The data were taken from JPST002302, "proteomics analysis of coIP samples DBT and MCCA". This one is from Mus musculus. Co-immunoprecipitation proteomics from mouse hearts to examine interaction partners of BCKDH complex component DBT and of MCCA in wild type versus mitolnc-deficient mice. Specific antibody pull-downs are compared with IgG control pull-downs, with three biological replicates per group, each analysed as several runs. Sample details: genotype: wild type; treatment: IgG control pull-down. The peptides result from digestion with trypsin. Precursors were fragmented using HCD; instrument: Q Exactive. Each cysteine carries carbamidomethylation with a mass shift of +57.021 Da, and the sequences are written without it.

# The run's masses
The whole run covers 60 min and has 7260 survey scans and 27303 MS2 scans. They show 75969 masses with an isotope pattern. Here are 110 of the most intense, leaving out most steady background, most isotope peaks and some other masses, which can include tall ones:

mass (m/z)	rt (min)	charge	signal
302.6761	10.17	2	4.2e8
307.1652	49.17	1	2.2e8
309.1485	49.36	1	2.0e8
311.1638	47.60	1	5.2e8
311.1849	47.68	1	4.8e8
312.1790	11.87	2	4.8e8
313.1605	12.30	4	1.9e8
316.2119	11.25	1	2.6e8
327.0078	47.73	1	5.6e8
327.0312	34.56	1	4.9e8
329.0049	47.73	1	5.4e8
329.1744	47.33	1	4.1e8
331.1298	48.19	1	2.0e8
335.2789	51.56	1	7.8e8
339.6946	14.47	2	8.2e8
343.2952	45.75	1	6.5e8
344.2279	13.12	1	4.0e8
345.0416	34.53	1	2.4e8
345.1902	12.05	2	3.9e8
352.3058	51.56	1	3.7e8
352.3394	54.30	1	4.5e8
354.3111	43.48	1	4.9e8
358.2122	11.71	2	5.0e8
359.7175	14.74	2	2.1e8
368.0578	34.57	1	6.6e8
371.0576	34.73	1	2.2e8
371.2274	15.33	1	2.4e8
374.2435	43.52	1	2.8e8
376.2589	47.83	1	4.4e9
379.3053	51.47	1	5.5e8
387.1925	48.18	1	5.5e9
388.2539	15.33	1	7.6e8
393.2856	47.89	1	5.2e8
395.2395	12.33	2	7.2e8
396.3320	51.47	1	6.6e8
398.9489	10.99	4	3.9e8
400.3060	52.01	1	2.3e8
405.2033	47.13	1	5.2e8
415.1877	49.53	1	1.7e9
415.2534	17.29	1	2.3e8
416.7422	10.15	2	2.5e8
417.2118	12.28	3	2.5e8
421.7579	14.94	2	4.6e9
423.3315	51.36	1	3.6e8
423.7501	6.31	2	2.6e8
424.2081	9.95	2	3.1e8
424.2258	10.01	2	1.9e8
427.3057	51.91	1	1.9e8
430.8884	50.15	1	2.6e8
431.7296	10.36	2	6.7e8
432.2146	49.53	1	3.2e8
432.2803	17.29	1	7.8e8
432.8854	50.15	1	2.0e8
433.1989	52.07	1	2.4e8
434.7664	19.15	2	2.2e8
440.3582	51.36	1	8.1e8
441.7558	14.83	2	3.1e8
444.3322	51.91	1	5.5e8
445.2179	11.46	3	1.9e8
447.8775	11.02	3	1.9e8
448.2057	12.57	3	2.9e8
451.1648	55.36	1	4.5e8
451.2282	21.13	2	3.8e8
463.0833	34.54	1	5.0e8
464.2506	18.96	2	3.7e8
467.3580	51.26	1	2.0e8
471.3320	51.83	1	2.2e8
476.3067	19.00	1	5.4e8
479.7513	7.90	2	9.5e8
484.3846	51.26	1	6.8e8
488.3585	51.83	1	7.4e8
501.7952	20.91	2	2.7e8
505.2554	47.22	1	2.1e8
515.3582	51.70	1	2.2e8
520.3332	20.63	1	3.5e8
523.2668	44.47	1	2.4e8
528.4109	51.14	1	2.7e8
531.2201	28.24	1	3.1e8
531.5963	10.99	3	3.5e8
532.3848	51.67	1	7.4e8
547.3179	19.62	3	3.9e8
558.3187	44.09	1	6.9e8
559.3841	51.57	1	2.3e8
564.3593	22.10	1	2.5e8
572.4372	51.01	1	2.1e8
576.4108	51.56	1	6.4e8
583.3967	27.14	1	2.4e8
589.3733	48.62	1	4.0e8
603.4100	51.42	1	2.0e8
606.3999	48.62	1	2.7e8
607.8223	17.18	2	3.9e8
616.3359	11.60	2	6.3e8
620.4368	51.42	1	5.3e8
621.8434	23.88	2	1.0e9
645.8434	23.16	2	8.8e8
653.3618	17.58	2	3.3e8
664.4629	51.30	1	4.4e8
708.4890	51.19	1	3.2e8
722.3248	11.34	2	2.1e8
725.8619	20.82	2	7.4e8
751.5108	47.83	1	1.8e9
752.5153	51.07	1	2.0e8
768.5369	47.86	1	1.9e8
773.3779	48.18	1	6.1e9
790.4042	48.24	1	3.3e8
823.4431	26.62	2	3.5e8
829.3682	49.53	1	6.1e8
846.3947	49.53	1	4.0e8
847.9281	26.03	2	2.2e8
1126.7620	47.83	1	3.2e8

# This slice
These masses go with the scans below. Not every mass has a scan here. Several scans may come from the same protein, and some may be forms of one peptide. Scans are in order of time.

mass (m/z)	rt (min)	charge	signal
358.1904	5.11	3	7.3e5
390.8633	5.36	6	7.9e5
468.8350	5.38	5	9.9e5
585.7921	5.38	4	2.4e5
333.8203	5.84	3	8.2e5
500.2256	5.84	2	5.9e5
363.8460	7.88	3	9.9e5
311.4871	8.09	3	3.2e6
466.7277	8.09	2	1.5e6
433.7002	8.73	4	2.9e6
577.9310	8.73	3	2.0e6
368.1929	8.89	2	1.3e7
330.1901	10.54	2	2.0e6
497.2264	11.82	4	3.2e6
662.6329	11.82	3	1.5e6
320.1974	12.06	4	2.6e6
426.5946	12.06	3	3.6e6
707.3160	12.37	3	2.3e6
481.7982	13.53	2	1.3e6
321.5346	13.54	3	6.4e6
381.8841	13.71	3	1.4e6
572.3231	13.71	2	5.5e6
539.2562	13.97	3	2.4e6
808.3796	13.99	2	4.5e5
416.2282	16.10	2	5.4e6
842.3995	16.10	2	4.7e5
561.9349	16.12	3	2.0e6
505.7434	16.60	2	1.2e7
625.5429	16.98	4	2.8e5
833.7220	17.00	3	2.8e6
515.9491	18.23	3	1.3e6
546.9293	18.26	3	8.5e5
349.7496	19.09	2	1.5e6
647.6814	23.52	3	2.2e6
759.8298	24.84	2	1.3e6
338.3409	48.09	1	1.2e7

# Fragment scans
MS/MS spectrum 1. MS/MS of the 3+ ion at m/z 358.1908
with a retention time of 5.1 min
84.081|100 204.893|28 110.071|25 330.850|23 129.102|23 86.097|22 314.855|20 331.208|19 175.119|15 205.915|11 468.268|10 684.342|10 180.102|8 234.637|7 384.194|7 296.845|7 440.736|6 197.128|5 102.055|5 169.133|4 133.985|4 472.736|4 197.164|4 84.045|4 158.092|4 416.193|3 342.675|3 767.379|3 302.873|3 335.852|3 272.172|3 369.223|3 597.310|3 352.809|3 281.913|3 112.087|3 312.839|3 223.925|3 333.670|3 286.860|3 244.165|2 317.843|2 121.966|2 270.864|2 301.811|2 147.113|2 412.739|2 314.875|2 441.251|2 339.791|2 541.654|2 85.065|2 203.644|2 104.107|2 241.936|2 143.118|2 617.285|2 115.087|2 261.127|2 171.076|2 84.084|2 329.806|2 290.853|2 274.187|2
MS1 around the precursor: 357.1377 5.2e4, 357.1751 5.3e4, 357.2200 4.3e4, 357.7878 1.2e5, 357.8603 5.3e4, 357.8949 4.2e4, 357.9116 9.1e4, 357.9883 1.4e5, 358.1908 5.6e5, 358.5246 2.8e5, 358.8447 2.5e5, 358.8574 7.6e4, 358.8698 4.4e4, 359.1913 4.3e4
Leading candidate: KLM(ox)SEHGVR
Estimated probability: 99%
Peak identities:
  84.045 immonium E-H2O
  84.081 immonium K-NH3
  86.097 immonium L/I
  102.055 immonium E
  110.071 immonium H
  112.087 immonium R-NH3
  158.092 y1-NH3+
  175.119 y1+
  234.637 y4++
  274.187 y2+
  331.208 y3+
  333.670 y6-H2O++
  342.675 y6++
  384.194 y7-CH4SO++
  416.193 y7++
  440.736 y8-CH4SO++
  468.268 y4+
  472.736 y8++
  597.310 y5+
  684.342 y6+
  767.379 y7-CH4SO+

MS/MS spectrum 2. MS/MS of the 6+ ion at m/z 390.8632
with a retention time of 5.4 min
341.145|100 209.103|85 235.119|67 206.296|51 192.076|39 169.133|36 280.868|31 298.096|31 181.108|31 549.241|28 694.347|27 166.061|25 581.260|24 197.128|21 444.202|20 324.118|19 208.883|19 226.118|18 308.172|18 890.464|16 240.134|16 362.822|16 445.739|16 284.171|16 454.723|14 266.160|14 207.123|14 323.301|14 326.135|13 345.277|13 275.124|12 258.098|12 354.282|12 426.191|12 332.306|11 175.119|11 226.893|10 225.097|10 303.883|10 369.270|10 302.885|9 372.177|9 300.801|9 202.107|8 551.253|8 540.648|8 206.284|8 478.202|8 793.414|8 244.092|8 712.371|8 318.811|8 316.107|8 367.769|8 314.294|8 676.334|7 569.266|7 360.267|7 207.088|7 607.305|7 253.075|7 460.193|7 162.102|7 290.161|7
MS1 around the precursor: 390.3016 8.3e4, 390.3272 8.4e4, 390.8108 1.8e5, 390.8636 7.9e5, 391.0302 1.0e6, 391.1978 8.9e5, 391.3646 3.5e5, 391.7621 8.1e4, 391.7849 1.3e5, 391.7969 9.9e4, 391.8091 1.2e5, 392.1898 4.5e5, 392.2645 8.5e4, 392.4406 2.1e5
Leading candidate: VAHPQDPHHSSEKPVIHCHK
Estimated probability: 90%
Peak identities:
  266.160 y2-H2O+
  284.171 y2+
  290.161 b3-H2O+
  308.172 b3+
  426.191 y3-H2O+
  444.202 y3+
  445.739 y7++
  581.260 y4+
  694.347 y5+
  793.414 y6+
  890.464 y7+

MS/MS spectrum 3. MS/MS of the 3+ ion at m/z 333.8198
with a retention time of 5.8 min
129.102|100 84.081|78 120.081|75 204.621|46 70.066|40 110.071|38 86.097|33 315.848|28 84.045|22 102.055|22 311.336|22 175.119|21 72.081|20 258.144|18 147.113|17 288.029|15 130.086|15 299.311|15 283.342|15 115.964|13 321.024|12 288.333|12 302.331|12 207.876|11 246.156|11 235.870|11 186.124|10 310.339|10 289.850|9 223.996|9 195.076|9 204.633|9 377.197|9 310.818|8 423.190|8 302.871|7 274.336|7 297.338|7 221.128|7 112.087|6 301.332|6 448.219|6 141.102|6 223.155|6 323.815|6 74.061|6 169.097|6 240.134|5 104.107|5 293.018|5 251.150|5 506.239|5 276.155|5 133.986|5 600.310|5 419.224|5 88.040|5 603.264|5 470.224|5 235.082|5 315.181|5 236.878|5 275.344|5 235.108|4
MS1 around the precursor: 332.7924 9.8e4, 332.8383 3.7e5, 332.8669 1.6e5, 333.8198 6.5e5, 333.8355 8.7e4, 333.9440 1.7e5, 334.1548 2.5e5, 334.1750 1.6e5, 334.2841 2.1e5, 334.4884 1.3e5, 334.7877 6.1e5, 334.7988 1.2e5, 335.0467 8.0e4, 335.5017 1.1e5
Leading candidate: GKFDEM(ox)EK
Estimated probability: 99%
Peak identities:
  74.061 y1++
  84.045 immonium E-H2O
  84.081 immonium K-NH3
  88.040 immonium D
  102.055 immonium E
  120.081 immonium F
  129.102 y1-H2O+
  130.086 y1-NH3+
  147.113 y1+
  169.097 b2-NH3+
  186.124 b2+
  258.144 y2-H2O+
  276.155 y2+
  315.181 b3-H2O+
  423.190 y3+
  448.219 b4+
  603.264 y5-CH4SO+

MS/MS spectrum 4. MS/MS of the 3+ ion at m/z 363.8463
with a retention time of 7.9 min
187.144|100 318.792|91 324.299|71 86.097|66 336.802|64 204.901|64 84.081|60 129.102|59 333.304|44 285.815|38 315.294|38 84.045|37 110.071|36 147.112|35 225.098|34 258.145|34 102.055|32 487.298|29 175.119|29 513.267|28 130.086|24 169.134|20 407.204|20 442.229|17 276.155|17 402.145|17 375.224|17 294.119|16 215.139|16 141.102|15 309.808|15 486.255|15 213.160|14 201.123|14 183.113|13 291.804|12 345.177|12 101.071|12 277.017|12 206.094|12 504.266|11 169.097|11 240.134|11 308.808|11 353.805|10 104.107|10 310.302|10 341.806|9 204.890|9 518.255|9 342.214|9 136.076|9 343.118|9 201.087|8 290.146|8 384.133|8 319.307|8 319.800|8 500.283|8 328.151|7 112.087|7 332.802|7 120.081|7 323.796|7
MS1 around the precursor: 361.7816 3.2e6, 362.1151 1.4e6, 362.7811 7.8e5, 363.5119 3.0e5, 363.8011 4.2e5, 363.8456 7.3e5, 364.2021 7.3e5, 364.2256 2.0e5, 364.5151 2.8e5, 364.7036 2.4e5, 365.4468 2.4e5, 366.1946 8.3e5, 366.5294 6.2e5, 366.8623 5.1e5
Leading candidate: TKDPEDLDR isolated at M+1
Estimated probability: 70%
Peak identities:
  84.045 immonium E-H2O
  84.081 immonium K-NH3
  86.097 immonium L/I
  102.055 immonium E
  112.087 immonium R-NH3
  175.119 y1+
  290.146 y2+
  328.151 b3-NH3+
  345.177 b3+
  442.229 b4+
  518.255 y4+

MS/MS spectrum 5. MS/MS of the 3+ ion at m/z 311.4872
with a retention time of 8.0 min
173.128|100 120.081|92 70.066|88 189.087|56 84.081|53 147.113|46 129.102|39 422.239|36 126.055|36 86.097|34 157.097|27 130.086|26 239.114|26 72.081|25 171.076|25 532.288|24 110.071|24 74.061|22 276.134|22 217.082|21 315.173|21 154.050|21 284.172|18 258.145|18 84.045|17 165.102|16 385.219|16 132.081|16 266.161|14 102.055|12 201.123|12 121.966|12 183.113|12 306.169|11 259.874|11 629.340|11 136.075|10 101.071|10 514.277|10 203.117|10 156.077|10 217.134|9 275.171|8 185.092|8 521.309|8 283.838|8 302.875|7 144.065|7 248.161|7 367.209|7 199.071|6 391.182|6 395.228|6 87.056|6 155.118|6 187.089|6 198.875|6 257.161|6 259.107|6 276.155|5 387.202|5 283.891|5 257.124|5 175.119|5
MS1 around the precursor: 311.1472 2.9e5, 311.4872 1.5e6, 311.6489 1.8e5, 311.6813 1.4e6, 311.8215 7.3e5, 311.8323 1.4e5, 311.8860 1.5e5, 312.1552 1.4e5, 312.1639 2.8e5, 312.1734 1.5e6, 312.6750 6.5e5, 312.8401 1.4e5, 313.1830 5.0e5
Leading candidate: SESPFTHK
Estimated probability: 99%
Peak identities:
  70.066 immonium P
  74.061 y1++
  84.045 immonium E-H2O
  84.081 immonium K-NH3
  102.055 immonium E
  110.071 immonium H
  120.081 immonium F
  129.102 y1-H2O+
  130.086 y1-NH3+
  147.113 y1+
  189.087 a2+
  199.071 b2-H2O+
  217.082 b2+
  266.161 y2-H2O+
  284.172 y2+
  306.169 y5-H2O++
  315.173 y5++
  367.209 y3-H2O+
  385.219 y3+
  514.277 y4-H2O+
  532.288 y4+
  629.340 y5+

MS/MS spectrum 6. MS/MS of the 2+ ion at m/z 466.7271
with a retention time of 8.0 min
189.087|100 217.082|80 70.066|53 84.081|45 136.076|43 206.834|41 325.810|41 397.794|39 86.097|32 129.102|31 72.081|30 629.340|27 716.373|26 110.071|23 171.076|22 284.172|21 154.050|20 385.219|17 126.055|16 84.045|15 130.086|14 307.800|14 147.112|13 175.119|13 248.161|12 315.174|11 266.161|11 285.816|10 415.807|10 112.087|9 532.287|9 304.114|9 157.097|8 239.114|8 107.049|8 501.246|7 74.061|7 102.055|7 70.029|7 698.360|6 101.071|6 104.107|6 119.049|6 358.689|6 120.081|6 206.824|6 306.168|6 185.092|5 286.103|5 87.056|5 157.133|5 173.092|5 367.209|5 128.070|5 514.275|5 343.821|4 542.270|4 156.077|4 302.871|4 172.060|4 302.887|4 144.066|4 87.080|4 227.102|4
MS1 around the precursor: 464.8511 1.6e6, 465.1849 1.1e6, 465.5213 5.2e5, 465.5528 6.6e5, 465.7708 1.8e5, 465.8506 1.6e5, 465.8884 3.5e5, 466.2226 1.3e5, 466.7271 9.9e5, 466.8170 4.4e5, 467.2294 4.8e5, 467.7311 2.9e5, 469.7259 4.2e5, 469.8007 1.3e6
The same neutral mass as scan 5, at another charge and at about the same time. Recurring here: that scan's b2+, y1+, y2+, y3+, y4+, y5+ and y5++.
Leading candidate: SESPFTHK
Estimated probability: 99%
Peak identities:
  70.066 immonium P
  74.061 immonium T
  84.045 immonium E-H2O
  84.081 immonium K-NH3
  102.055 immonium E
  110.071 immonium H
  120.081 immonium F
  129.102 y1-H2O+
  130.086 y1-NH3+
  147.112 y1+
  157.097 int(SP-CO)
  185.092 int(SP)
  189.087 a2+
  217.082 b2+
  239.114 int(TH)
  266.161 y2-H2O+
  284.172 y2+
  286.103 b3-H2O+
  304.114 b3+
  306.168 y5-H2O++
  315.174 y5++
  358.689 y6++
  367.209 y3-H2O+
  385.219 y3+
  514.275 y4-H2O+
  532.287 y4+
  629.340 y5+
  698.360 y6-H2O+
  716.373 y6+

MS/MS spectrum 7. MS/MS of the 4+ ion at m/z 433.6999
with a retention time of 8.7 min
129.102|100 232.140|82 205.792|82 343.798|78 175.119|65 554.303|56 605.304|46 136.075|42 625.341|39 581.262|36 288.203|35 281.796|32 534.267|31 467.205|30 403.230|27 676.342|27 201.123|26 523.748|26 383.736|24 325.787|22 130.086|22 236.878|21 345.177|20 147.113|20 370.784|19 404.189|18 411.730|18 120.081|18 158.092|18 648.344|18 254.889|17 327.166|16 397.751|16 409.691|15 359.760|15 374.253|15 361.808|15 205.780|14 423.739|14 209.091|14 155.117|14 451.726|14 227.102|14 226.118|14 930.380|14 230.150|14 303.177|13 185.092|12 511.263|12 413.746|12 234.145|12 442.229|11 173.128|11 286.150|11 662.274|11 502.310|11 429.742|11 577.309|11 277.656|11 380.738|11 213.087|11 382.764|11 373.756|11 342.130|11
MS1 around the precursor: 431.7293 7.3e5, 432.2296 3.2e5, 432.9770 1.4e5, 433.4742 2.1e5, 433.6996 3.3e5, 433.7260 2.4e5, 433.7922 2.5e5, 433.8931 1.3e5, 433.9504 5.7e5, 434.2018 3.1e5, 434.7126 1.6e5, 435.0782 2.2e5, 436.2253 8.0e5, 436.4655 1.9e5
Leading candidate: TKDPEDLDREEGN(deam)GR
Estimated probability: 98%
Peak identities:
  158.092 y1-NH3+
  175.119 y1+
  230.150 b2+
  232.140 y2+
  327.166 b3-H2O+
  342.130 int(DPE)
  345.177 b3+
  404.189 y4+
  409.691 y7++
  442.229 b4+
  467.205 y8++
  523.748 y9++
  581.262 y10++
  662.274 y6+

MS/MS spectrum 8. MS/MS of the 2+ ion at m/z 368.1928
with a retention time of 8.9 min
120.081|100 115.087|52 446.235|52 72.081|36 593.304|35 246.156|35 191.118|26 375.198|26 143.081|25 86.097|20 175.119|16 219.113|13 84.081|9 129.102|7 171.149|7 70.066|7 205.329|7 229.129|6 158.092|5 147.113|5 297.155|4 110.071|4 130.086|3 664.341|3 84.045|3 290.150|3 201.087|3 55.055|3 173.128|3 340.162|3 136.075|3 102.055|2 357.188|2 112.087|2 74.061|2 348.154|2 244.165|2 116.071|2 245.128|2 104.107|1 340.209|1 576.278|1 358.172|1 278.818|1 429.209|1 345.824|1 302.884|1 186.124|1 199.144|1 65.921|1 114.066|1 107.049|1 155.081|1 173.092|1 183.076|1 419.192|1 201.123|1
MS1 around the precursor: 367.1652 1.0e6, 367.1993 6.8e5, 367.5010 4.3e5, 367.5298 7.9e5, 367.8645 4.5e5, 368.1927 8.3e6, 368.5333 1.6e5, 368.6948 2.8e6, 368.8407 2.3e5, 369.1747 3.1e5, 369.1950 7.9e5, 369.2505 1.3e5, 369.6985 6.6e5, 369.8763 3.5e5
Leading candidate: AAFAEAR
Estimated probability: 99%
Peak identities:
  84.045 immonium E-H2O
  102.055 immonium E
  112.087 immonium R-NH3
  115.087 a2+
  120.081 immonium F
  143.081 b2+
  158.092 y1-NH3+
  173.092 int(AE-CO)
  175.119 y1+
  183.076 int(AE-H2O)
  191.118 int(AF-CO)
  201.087 int(AE)
  219.113 int(AF)
  229.129 y2-NH3+
  246.156 y2+
  290.150 b3+
  297.155 y5++
  348.154 int(FAE)
  357.188 y3-H2O+
  358.172 y3-NH3+
  375.198 y3+
  419.192 int(AFAE)
  429.209 y4-NH3+
  446.235 y4+
  576.278 y5-NH3+
  593.304 y5+
  664.341 y6+

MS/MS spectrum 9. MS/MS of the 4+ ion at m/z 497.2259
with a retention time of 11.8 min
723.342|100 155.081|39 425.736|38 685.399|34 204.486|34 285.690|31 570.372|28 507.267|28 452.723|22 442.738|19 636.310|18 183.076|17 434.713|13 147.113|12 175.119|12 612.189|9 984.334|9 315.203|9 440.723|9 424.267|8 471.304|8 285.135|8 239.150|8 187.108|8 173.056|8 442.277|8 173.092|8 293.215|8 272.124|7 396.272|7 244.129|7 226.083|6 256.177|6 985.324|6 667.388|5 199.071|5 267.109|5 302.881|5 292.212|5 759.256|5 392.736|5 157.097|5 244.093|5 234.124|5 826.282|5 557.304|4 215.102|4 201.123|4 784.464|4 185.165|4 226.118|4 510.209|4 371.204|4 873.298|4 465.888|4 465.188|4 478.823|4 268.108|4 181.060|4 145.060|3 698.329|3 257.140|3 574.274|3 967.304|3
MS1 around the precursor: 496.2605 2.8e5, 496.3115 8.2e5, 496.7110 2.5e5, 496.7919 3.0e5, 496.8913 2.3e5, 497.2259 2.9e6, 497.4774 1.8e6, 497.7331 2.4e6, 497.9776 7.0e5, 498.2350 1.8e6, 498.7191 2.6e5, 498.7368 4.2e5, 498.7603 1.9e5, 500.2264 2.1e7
Leading candidate: EAENFHEDDDVDVRPAK
Estimated probability: 90%
Peak identities:
  147.113 y1+
  173.092 a2+
  183.076 b2-H2O+
  201.123 y2-NH3+
  285.690 y5++
  315.203 y3+
  371.204 int(DVR)
  392.736 y7++
  424.267 int(VRPA)
  465.888 y12+++
  471.304 y4+
  570.372 y5+
  667.388 y6-H2O+
  685.399 y6+
  698.329 y12++
  784.464 y7+

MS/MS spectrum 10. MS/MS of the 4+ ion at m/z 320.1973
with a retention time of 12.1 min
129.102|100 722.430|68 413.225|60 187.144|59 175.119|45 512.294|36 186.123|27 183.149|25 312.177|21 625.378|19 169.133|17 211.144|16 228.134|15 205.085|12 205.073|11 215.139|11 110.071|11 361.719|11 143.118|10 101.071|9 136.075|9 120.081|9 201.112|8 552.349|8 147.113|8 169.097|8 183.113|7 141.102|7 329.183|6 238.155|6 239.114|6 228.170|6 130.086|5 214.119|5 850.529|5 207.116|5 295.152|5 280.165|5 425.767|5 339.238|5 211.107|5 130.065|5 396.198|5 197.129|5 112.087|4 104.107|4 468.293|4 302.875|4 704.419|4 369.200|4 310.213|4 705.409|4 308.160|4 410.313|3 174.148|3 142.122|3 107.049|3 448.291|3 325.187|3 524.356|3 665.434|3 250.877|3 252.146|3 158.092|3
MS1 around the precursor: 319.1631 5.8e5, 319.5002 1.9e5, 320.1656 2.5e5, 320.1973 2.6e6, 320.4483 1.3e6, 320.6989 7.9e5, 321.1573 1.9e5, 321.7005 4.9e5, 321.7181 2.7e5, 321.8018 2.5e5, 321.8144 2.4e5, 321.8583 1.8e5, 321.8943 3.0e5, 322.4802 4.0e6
Leading candidate: TLNVKPLVTHR
Estimated probability: 99%
Peak identities:
  110.071 immonium H
  112.087 immonium R-NH3
  158.092 y1-NH3+
  175.119 y1+
  183.149 int(PL-CO)
  186.123 int(NV-CO)
  187.144 a2+
  197.129 b2-H2O+
  207.116 y3++
  211.144 int(PL)
  214.119 int(NV)
  215.139 b2+
  228.134 int(LN)
  228.170 int(VK)
  238.155 y8++++
  239.114 int(TH)
  295.152 y2-NH3+
  310.213 int(PLV)
  312.177 y2+
  329.183 b3+
  339.238 int(KPL)
  361.719 y6++
  396.198 y3-NH3+
  413.225 y3+
  425.767 y7++
  512.294 y4+
  625.378 y5+
  704.419 y6-H2O+
  705.409 y6-NH3+
  722.430 y6+
  850.529 y7+

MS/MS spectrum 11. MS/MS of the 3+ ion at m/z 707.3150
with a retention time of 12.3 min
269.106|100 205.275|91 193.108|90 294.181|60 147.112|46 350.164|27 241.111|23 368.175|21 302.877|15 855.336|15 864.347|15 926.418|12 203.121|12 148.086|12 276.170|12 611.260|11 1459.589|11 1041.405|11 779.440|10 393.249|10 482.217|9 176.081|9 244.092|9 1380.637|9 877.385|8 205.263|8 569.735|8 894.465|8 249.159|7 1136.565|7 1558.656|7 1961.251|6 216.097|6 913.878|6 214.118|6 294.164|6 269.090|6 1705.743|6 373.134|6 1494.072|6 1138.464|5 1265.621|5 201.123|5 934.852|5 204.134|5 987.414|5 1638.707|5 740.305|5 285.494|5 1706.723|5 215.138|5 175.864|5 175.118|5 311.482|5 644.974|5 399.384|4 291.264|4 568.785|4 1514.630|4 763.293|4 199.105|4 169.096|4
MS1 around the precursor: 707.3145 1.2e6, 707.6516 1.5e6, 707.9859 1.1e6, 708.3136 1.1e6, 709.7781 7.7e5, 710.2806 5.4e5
Leading candidate: HMVNEEDENQDRETVFK
Estimated probability: 99%
Peak identities:
  147.112 y1+
  201.123 int(TV)
  214.118 int(VN)
  216.097 int(NE-CO)
  241.111 a2+
  244.092 int(NE)
  269.106 b2+
  276.170 y2-H2O+
  294.181 y2+
  350.164 b3-H2O+
  368.175 b3+
  373.134 int(NEE)
  393.249 y3+
  482.217 b4+
  568.785 y9++
  611.260 b5+
  740.305 b6+
  779.440 y6+
  855.336 b7+
  864.347 b14++
  894.465 y7+
  913.878 b15++
  926.418 y15++
  987.414 b16++
  1136.565 y9+
  1265.621 y10+
  1380.637 y11+
  1638.707 y13+

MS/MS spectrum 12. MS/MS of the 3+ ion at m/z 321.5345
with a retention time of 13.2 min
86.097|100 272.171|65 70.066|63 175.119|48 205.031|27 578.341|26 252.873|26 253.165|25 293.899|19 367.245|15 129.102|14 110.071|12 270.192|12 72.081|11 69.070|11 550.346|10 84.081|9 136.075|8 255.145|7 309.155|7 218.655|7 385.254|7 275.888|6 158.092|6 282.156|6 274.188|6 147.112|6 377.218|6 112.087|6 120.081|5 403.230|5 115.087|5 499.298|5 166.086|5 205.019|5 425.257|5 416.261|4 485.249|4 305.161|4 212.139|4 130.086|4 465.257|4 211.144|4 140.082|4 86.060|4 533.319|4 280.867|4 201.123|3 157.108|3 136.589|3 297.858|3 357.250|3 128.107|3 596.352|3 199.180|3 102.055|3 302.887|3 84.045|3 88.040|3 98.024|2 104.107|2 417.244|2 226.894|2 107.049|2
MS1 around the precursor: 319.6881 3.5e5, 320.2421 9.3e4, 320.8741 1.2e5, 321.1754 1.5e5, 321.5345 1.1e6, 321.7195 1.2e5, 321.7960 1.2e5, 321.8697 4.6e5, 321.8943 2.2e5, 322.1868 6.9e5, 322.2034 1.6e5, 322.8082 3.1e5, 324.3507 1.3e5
Leading candidate: LRPPNIPR
Estimated probability: 99%
Peak identities:
  70.066 immonium P
  86.097 immonium L/I
  112.087 immonium R-NH3
  136.589 y2++
  157.108 y1-H2O+
  158.092 y1-NH3+
  175.119 y1+
  211.144 int(IP)
  253.165 b2-NH3+
  255.145 y2-NH3+
  270.192 b2+
  272.171 y2+
  309.155 int(PPN)
  367.245 b3+
  385.254 y3+
  425.257 y7++
  465.257 int(RPPN)
  499.298 y4+
  550.346 a5+
  578.341 b5+
  596.352 y5+

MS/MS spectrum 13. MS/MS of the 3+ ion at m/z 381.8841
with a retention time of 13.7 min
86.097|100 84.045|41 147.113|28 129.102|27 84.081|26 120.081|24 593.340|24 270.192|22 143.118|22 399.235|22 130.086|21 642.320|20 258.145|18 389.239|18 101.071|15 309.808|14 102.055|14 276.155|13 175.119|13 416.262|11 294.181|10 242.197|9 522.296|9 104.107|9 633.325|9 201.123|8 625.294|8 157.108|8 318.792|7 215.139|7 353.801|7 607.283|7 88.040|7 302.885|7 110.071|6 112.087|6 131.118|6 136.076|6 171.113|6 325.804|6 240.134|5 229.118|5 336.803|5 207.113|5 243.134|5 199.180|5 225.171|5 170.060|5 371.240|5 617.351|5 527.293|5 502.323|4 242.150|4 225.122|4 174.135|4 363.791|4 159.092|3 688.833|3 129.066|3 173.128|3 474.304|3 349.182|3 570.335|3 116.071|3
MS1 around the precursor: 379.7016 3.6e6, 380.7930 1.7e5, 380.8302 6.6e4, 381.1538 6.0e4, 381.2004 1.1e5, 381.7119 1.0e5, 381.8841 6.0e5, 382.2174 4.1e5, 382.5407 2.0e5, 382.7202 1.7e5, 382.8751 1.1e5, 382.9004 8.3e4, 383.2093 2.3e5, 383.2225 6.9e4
Leading candidate: RIEQDLLEK
Estimated probability: 99%
Peak identities:
  84.045 immonium E-H2O
  84.081 immonium K-NH3
  86.097 immonium L/I
  88.040 immonium D
  101.071 immonium Q
  102.055 immonium E
  112.087 immonium R-NH3
  129.102 y1-H2O+
  130.086 y1-NH3+
  147.113 y1+
  201.123 int(DL-CO)
  215.139 int(IE-CO)
  225.122 int(IE-H2O)
  229.118 int(DL)
  242.197 a2+
  243.134 int(IE)
  258.145 y2-H2O+
  270.192 b2+
  276.155 y2+
  371.240 a3+
  389.239 y3+
  399.235 b3+
  502.323 y4+
  527.293 b4+
  617.351 y5+
  625.294 b5-NH3+
  642.320 b5+

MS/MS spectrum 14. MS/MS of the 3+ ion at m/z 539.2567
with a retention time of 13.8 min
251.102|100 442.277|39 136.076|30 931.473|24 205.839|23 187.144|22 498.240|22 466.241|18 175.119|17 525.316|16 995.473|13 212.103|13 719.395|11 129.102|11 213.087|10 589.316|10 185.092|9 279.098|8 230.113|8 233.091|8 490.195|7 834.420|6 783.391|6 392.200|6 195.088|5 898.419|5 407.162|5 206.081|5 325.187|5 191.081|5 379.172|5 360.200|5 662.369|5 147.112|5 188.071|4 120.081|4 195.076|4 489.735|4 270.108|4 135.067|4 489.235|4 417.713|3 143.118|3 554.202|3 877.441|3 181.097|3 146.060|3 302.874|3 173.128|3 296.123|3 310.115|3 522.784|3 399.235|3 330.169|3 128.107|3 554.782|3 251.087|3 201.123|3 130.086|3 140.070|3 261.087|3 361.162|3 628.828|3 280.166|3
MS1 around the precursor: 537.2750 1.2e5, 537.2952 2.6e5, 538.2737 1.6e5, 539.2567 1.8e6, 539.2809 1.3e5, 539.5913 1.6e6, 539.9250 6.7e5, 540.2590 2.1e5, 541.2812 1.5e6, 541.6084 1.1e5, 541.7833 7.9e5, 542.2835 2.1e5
Leading candidate: DYQTLPDGHM(ox)PAVR
Estimated probability: 99%
Peak identities:
  136.076 immonium Y
  175.119 y1+
  185.092 int(PD-CO)
  195.088 int(GH)
  212.103 int(QT-H2O)
  213.087 int(PD)
  230.113 int(QT)
  251.102 a2+
  261.087 b2-H2O+
  270.108 int(PDG)
  279.098 b2+
  310.115 int(DGH)
  360.200 y7-CH4SO++
  392.200 y7++
  442.277 y4+
  466.241 y9-CH4SO++
  489.235 y9-H2O++
  489.735 y9-H2O++ isotope
  490.195 b4-H2O+
  498.240 y9++
  522.784 y10-CH4SO++
  525.316 y5-CH4SO+
  554.202 int(PDGHM(ox))
  554.782 y10++
  589.316 y5+
  662.369 y6-CH4SO+
  719.395 y7-CH4SO+
  783.391 y7+
  834.420 y8-CH4SO+
  898.419 y8+
  931.473 y9-CH4SO+
  995.473 y9+

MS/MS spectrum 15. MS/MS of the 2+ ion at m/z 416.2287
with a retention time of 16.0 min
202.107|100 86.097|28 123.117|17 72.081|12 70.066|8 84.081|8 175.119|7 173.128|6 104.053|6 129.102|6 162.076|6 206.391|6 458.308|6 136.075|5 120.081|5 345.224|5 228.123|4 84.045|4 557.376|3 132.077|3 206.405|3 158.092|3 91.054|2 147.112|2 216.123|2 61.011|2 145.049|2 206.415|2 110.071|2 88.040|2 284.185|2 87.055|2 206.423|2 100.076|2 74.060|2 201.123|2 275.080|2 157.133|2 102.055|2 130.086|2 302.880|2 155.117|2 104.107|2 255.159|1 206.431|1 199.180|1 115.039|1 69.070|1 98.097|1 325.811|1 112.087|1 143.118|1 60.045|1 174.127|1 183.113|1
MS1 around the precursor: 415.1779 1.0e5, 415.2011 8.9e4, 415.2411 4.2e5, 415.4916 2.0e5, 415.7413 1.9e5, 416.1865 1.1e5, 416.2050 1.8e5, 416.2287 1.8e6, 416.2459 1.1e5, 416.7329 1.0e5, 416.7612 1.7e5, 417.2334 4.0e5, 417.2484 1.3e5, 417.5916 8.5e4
Leading candidate: NCVLGLR
Estimated probability: 95%
Peak identities:
  72.081 immonium V
  86.097 immonium L/I
  87.055 a1+
  112.087 immonium R-NH3
  158.092 y1-NH3+
  175.119 y1+
  275.080 b2+
  345.224 y3+
  458.308 y4+
  557.376 y5+

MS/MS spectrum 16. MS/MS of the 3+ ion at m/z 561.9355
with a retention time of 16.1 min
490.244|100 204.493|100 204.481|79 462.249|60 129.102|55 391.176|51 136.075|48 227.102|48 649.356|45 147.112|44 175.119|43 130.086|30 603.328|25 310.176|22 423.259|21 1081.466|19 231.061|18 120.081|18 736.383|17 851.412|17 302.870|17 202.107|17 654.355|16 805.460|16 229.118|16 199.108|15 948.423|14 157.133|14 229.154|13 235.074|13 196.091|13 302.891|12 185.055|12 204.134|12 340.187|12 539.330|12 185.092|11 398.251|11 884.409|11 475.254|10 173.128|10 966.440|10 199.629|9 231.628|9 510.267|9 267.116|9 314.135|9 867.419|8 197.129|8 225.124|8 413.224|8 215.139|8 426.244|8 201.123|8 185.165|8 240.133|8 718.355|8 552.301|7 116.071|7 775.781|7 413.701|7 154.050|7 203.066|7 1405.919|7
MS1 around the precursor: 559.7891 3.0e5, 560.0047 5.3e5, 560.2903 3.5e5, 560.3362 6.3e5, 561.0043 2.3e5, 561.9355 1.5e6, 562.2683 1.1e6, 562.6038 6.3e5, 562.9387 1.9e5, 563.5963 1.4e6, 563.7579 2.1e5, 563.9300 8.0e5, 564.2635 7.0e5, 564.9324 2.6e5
Leading candidate: RSM(ox)VLDDDSPEIYK
Estimated probability: 99%
Peak identities:
  129.102 y1-H2O+
  130.086 y1-NH3+
  136.075 immonium Y
  147.112 y1+
  196.091 b3++
  310.176 y2+
  314.135 int(SPE)
  340.187 int(PEI)
  391.176 b3+
  423.259 y3+
  426.244 b4-CH4SO+
  462.249 a4+
  490.244 b4+
  539.330 b5-CH4SO+
  552.301 y4+
  603.328 b5+
  649.356 y5+
  654.355 b6-CH4SO+
  718.355 b6+
  736.383 y6+
  851.412 y7+
  884.409 b8-CH4SO+
  966.440 y8+
  1081.466 y9+

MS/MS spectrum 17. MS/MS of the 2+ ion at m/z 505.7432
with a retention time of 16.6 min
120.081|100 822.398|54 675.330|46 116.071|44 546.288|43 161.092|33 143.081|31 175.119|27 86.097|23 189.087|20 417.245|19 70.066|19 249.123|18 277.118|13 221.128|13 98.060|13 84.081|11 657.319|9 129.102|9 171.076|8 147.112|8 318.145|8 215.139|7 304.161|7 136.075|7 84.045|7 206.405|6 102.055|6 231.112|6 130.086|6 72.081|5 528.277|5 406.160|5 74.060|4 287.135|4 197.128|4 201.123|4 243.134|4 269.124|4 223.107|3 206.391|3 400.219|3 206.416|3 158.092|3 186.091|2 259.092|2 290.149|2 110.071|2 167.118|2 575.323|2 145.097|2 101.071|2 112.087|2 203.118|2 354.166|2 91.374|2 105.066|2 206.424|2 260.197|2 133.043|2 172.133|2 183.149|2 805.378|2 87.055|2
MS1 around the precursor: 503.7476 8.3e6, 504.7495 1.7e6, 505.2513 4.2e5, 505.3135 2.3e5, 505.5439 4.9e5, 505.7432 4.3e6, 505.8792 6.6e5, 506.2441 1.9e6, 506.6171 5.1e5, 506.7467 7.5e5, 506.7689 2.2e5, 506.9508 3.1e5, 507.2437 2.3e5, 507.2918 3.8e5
Leading candidate: STFEELER
Estimated probability: 99%
Peak identities:
  74.060 immonium T
  84.045 immonium E-H2O
  86.097 immonium L/I
  102.055 immonium E
  112.087 immonium R-NH3
  120.081 immonium F
  158.092 y1-NH3+
  161.092 a2+
  171.076 b2-H2O+
  175.119 y1+
  189.087 b2+
  215.139 int(EL-CO)
  221.128 int(TF-CO)
  231.112 int(TF-H2O)
  243.134 int(EL)
  249.123 int(TF)
  259.092 int(EE)
  277.118 int(FE)
  287.135 y2-NH3+
  304.161 y2+
  318.145 b3-H2O+
  400.219 y3-NH3+
  406.160 int(FEE)
  417.245 y3+
  528.277 y4-H2O+
  546.288 y4+
  657.319 y5-H2O+
  675.330 y5+
  805.378 y6-NH3+
  822.398 y6+

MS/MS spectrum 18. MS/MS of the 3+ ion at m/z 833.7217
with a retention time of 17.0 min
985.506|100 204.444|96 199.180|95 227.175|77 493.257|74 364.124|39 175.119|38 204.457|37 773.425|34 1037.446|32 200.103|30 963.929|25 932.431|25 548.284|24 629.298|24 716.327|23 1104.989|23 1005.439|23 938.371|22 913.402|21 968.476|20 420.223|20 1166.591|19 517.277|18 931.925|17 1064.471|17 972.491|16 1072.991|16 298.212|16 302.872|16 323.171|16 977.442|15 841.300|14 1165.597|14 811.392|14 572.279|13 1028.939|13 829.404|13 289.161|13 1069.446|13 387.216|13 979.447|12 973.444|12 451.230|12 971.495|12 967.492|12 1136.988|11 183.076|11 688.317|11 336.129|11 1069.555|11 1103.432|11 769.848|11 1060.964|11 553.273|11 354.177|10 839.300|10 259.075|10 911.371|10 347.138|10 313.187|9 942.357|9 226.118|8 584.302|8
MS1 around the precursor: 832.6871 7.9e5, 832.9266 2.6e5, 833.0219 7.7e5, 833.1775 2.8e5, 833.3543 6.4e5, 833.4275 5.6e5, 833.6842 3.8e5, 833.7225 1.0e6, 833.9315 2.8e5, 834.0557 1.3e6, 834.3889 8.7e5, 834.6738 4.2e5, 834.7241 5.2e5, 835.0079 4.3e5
Leading candidate: ILAQM(ox)TGTEYM(ox)QDPDEEALRR
Estimated probability: 99%
Peak identities:
  175.119 y1+
  199.180 a2+
  200.103 int(AQ)
  227.175 b2+
  298.212 b3+
  313.187 int(LAQ)
  347.138 int(AQM(ox))
  387.216 y6++
  493.257 y8++
  688.317 y11++
  769.848 y12++
  773.425 y6+
  913.402 y15++
  931.925 y16-CH4SO++
  932.431 y16-CH4SO++ isotope
  963.929 y16++
  967.492 y8-H2O+
  968.476 y8-NH3+
  985.506 y8+
  1005.439 y17-CH4SO++
  1028.939 y17-NH3++
  1037.446 y17++
  1104.989 y19-CH4SO++
  1136.988 y19++

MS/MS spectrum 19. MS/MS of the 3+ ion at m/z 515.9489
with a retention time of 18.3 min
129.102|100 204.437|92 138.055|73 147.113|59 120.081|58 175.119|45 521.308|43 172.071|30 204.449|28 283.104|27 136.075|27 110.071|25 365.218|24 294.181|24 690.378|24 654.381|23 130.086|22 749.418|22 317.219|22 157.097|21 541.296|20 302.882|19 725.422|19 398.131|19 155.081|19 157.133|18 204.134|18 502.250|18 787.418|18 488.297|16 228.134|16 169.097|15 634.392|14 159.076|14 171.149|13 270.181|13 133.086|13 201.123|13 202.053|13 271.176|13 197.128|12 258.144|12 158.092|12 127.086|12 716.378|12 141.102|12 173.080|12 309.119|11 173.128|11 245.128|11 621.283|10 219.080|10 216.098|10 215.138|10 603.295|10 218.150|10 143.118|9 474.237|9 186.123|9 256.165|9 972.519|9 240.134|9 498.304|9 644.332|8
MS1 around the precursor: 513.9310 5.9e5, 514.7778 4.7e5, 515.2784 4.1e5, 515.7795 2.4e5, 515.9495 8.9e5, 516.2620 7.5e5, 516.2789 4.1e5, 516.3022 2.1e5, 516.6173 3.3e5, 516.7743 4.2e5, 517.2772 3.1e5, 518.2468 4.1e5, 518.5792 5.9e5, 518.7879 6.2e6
Leading candidate: none found

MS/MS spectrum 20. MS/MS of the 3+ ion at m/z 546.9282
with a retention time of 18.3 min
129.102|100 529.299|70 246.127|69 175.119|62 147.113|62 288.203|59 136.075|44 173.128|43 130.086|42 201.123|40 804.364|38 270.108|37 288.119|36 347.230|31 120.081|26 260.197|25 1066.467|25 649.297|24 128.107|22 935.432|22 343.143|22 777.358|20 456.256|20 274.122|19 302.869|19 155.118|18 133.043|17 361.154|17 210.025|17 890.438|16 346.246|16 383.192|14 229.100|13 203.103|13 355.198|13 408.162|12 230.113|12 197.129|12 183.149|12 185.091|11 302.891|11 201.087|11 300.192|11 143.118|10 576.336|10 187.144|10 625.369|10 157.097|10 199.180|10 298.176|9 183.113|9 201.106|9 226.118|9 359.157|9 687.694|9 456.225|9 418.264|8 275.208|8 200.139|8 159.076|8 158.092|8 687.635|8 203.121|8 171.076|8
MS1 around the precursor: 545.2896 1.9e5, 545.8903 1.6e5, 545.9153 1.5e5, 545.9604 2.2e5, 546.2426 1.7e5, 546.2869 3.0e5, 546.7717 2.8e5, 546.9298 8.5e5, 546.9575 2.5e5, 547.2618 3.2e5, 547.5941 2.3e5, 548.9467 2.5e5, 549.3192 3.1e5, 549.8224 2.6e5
Leading candidate: CLSLVMDDETEAKK
Estimated probability: 99%
Peak identities:
  129.102 y1-H2O+
  130.086 y1-NH3+
  133.043 a1+
  147.113 y1+
  246.127 a2+
  274.122 b2+
  275.208 y2+
  300.192 int(SLV)
  343.143 b3-H2O+
  346.246 y3+
  361.154 b3+
  456.225 b4-H2O+
  576.336 y5+
  935.432 y8+
  1066.467 y9+

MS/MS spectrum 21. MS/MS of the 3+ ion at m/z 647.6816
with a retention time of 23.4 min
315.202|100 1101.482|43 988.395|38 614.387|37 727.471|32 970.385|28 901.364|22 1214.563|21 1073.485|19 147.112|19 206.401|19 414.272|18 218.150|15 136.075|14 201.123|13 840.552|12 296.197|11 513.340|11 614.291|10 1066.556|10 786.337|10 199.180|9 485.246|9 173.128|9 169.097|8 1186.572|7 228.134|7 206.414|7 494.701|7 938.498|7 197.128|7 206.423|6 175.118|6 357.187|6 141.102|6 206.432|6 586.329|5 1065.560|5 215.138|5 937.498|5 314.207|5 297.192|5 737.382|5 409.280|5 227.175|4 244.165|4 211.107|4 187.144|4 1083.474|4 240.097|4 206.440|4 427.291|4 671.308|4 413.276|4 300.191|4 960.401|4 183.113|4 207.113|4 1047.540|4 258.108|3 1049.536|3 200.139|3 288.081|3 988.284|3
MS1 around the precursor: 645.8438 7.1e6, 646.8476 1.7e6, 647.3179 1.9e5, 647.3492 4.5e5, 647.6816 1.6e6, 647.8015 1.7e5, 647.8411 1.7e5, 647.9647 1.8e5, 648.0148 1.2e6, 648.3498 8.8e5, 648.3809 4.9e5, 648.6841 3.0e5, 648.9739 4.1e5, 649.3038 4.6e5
Leading candidate: RAEQEGDDSLLITVVPAK
Estimated probability: 99%
Peak identities:
  141.102 int(PA-CO)
  147.112 y1+
  169.097 int(PA)
  187.144 int(IT-CO)
  197.128 int(VP)
  199.180 int(LL-CO)
  200.139 y2-H2O+
  201.123 y2-NH3+
  215.138 int(IT)
  218.150 y2+
  227.175 int(LL)
  240.097 int(EQ-H2O)
  258.108 int(EQ)
  288.081 int(GDD)
  296.197 int(VVP)
  297.192 y3-H2O+
  300.191 int(TVV)
  314.207 int(SLL)
  315.202 y3+
  357.187 b3+
  413.276 int(ITVV)
  414.272 y4+
  427.291 int(SLLI)
  485.246 b4+
  494.701 b9++
  513.340 y5+
  614.291 b5+
  614.387 y6+
  671.308 b6+
  727.471 y7+
  786.337 b7+
  840.552 y8+
  901.364 b8+
  960.401 a9+
  970.385 b9-H2O+
  988.395 b9+
  1073.485 a10+
  1083.474 b10-H2O+
  1101.482 b10+
  1186.572 a11+
  1214.563 b11+

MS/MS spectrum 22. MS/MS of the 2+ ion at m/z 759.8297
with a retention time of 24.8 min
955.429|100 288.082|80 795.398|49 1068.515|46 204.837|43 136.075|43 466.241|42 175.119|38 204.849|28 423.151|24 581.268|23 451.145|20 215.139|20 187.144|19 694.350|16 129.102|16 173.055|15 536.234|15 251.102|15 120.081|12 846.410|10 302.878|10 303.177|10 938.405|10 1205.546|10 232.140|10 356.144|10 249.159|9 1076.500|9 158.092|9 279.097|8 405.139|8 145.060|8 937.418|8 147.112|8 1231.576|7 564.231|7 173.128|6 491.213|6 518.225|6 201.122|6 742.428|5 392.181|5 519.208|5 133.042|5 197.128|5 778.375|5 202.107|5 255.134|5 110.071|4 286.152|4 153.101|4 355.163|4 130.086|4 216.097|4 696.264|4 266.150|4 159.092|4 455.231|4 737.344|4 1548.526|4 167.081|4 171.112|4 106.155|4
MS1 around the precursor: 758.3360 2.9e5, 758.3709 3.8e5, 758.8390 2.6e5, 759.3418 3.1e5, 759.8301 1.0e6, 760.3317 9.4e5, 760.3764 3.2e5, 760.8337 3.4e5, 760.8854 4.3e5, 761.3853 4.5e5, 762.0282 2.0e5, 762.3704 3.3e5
Leading candidate: N(deam)GDYLCTLDYQR
Estimated probability: 98%
Peak identities:
  133.042 immonium C(cam)
  136.075 immonium Y
  145.060 a2+
  158.092 y1-NH3+
  173.055 b2+
  175.119 y1+
  187.144 int(TL-CO)
  197.128 int(TL-H2O)
  215.139 int(TL)
  251.102 int(DY-CO)
  279.097 int(DY)
  286.152 y2-NH3+
  288.082 b3+
  303.177 y2+
  392.181 int(DYL)
  423.151 a4+
  451.145 b4+
  466.241 y3+
  536.234 a5+
  564.231 b5+
  581.268 y4+
  694.350 y5+
  778.375 y6-NH3+
  795.398 y6+
  937.418 y7-H2O+
  955.429 y7+
  1068.515 y8+
  1231.576 y9+

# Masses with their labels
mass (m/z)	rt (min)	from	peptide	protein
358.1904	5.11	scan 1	KLM(ox)SEHGVR	Suclg2
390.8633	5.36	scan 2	VAHPQDPHHSSEKPVIHCHK	Ablim1
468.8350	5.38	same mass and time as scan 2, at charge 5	VAHPQDPHHSSEKPVIHCHK	Ablim1
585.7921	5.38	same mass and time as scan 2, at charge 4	VAHPQDPHHSSEKPVIHCHK	Ablim1
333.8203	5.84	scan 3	GKFDEM(ox)EK	Nexn
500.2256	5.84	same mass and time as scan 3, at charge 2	GKFDEM(ox)EK	Nexn
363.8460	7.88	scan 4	TKDPEDLDR isolated at M+1 (uncertain)	Nexn, if the peptide is right
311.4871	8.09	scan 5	SESPFTHK	Nexn
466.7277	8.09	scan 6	SESPFTHK	Nexn
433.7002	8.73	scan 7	TKDPEDLDREEGN(deam)GR	Nexn
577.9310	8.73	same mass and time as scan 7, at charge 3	TKDPEDLDREEGN(deam)GR	Nexn
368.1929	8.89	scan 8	AAFAEAR	Nexn
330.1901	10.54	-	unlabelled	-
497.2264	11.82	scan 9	EAENFHEDDDVDVRPAK	Nexn
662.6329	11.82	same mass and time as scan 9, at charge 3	EAENFHEDDDVDVRPAK	Nexn
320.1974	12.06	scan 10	TLNVKPLVTHR	Sord
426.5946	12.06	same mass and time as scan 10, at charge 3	TLNVKPLVTHR	Sord
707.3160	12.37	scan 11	HMVNEEDENQDRETVFK	Nexn
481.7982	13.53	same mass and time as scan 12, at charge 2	LRPPNIPR	Ablim1
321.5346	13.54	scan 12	LRPPNIPR	Ablim1
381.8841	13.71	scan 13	RIEQDLLEK	Nexn
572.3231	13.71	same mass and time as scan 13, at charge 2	RIEQDLLEK	Nexn
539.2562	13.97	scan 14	DYQTLPDGHM(ox)PAVR	Ablim1
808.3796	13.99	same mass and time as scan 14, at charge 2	DYQTLPDGHM(ox)PAVR	Ablim1
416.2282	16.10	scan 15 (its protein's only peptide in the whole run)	NCVLGLR	Fbxo30 (rests on one peptide)
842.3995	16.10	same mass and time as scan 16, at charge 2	RSM(ox)VLDDDSPEIYK	Nexn
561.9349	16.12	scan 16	RSM(ox)VLDDDSPEIYK	Nexn
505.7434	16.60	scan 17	STFEELER	Nexn
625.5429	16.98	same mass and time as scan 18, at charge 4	ILAQM(ox)TGTEYM(ox)QDPDEEALRR	Ldb3
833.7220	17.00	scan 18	ILAQM(ox)TGTEYM(ox)QDPDEEALRR	Ldb3
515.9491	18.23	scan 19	unlabelled	-
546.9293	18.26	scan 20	CLSLVMDDETEAKK	Nexn
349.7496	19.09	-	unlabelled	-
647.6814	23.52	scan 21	RAEQEGDDSLLITVVPAK	a variant or close relative of Nexn
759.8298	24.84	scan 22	N(deam)GDYLCTLDYQR	Ablim1
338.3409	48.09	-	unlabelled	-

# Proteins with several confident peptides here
- Scans 2, 12, 14 and 22: 4 peptides of Actin-binding LIM protein 1 (Ablim1, Q8K4G5). These scans cover residues 82-101, 141-152, 346-353 and 770-783 of its 861 residues.
- Scans 3, 5, 6, 7, 8, 9, 11, 13, 16, 17, 20 and 21: 11 peptides of Nexilin (Nexn, Q7TPW1) or of its close relatives. Scan 4 may belong here too.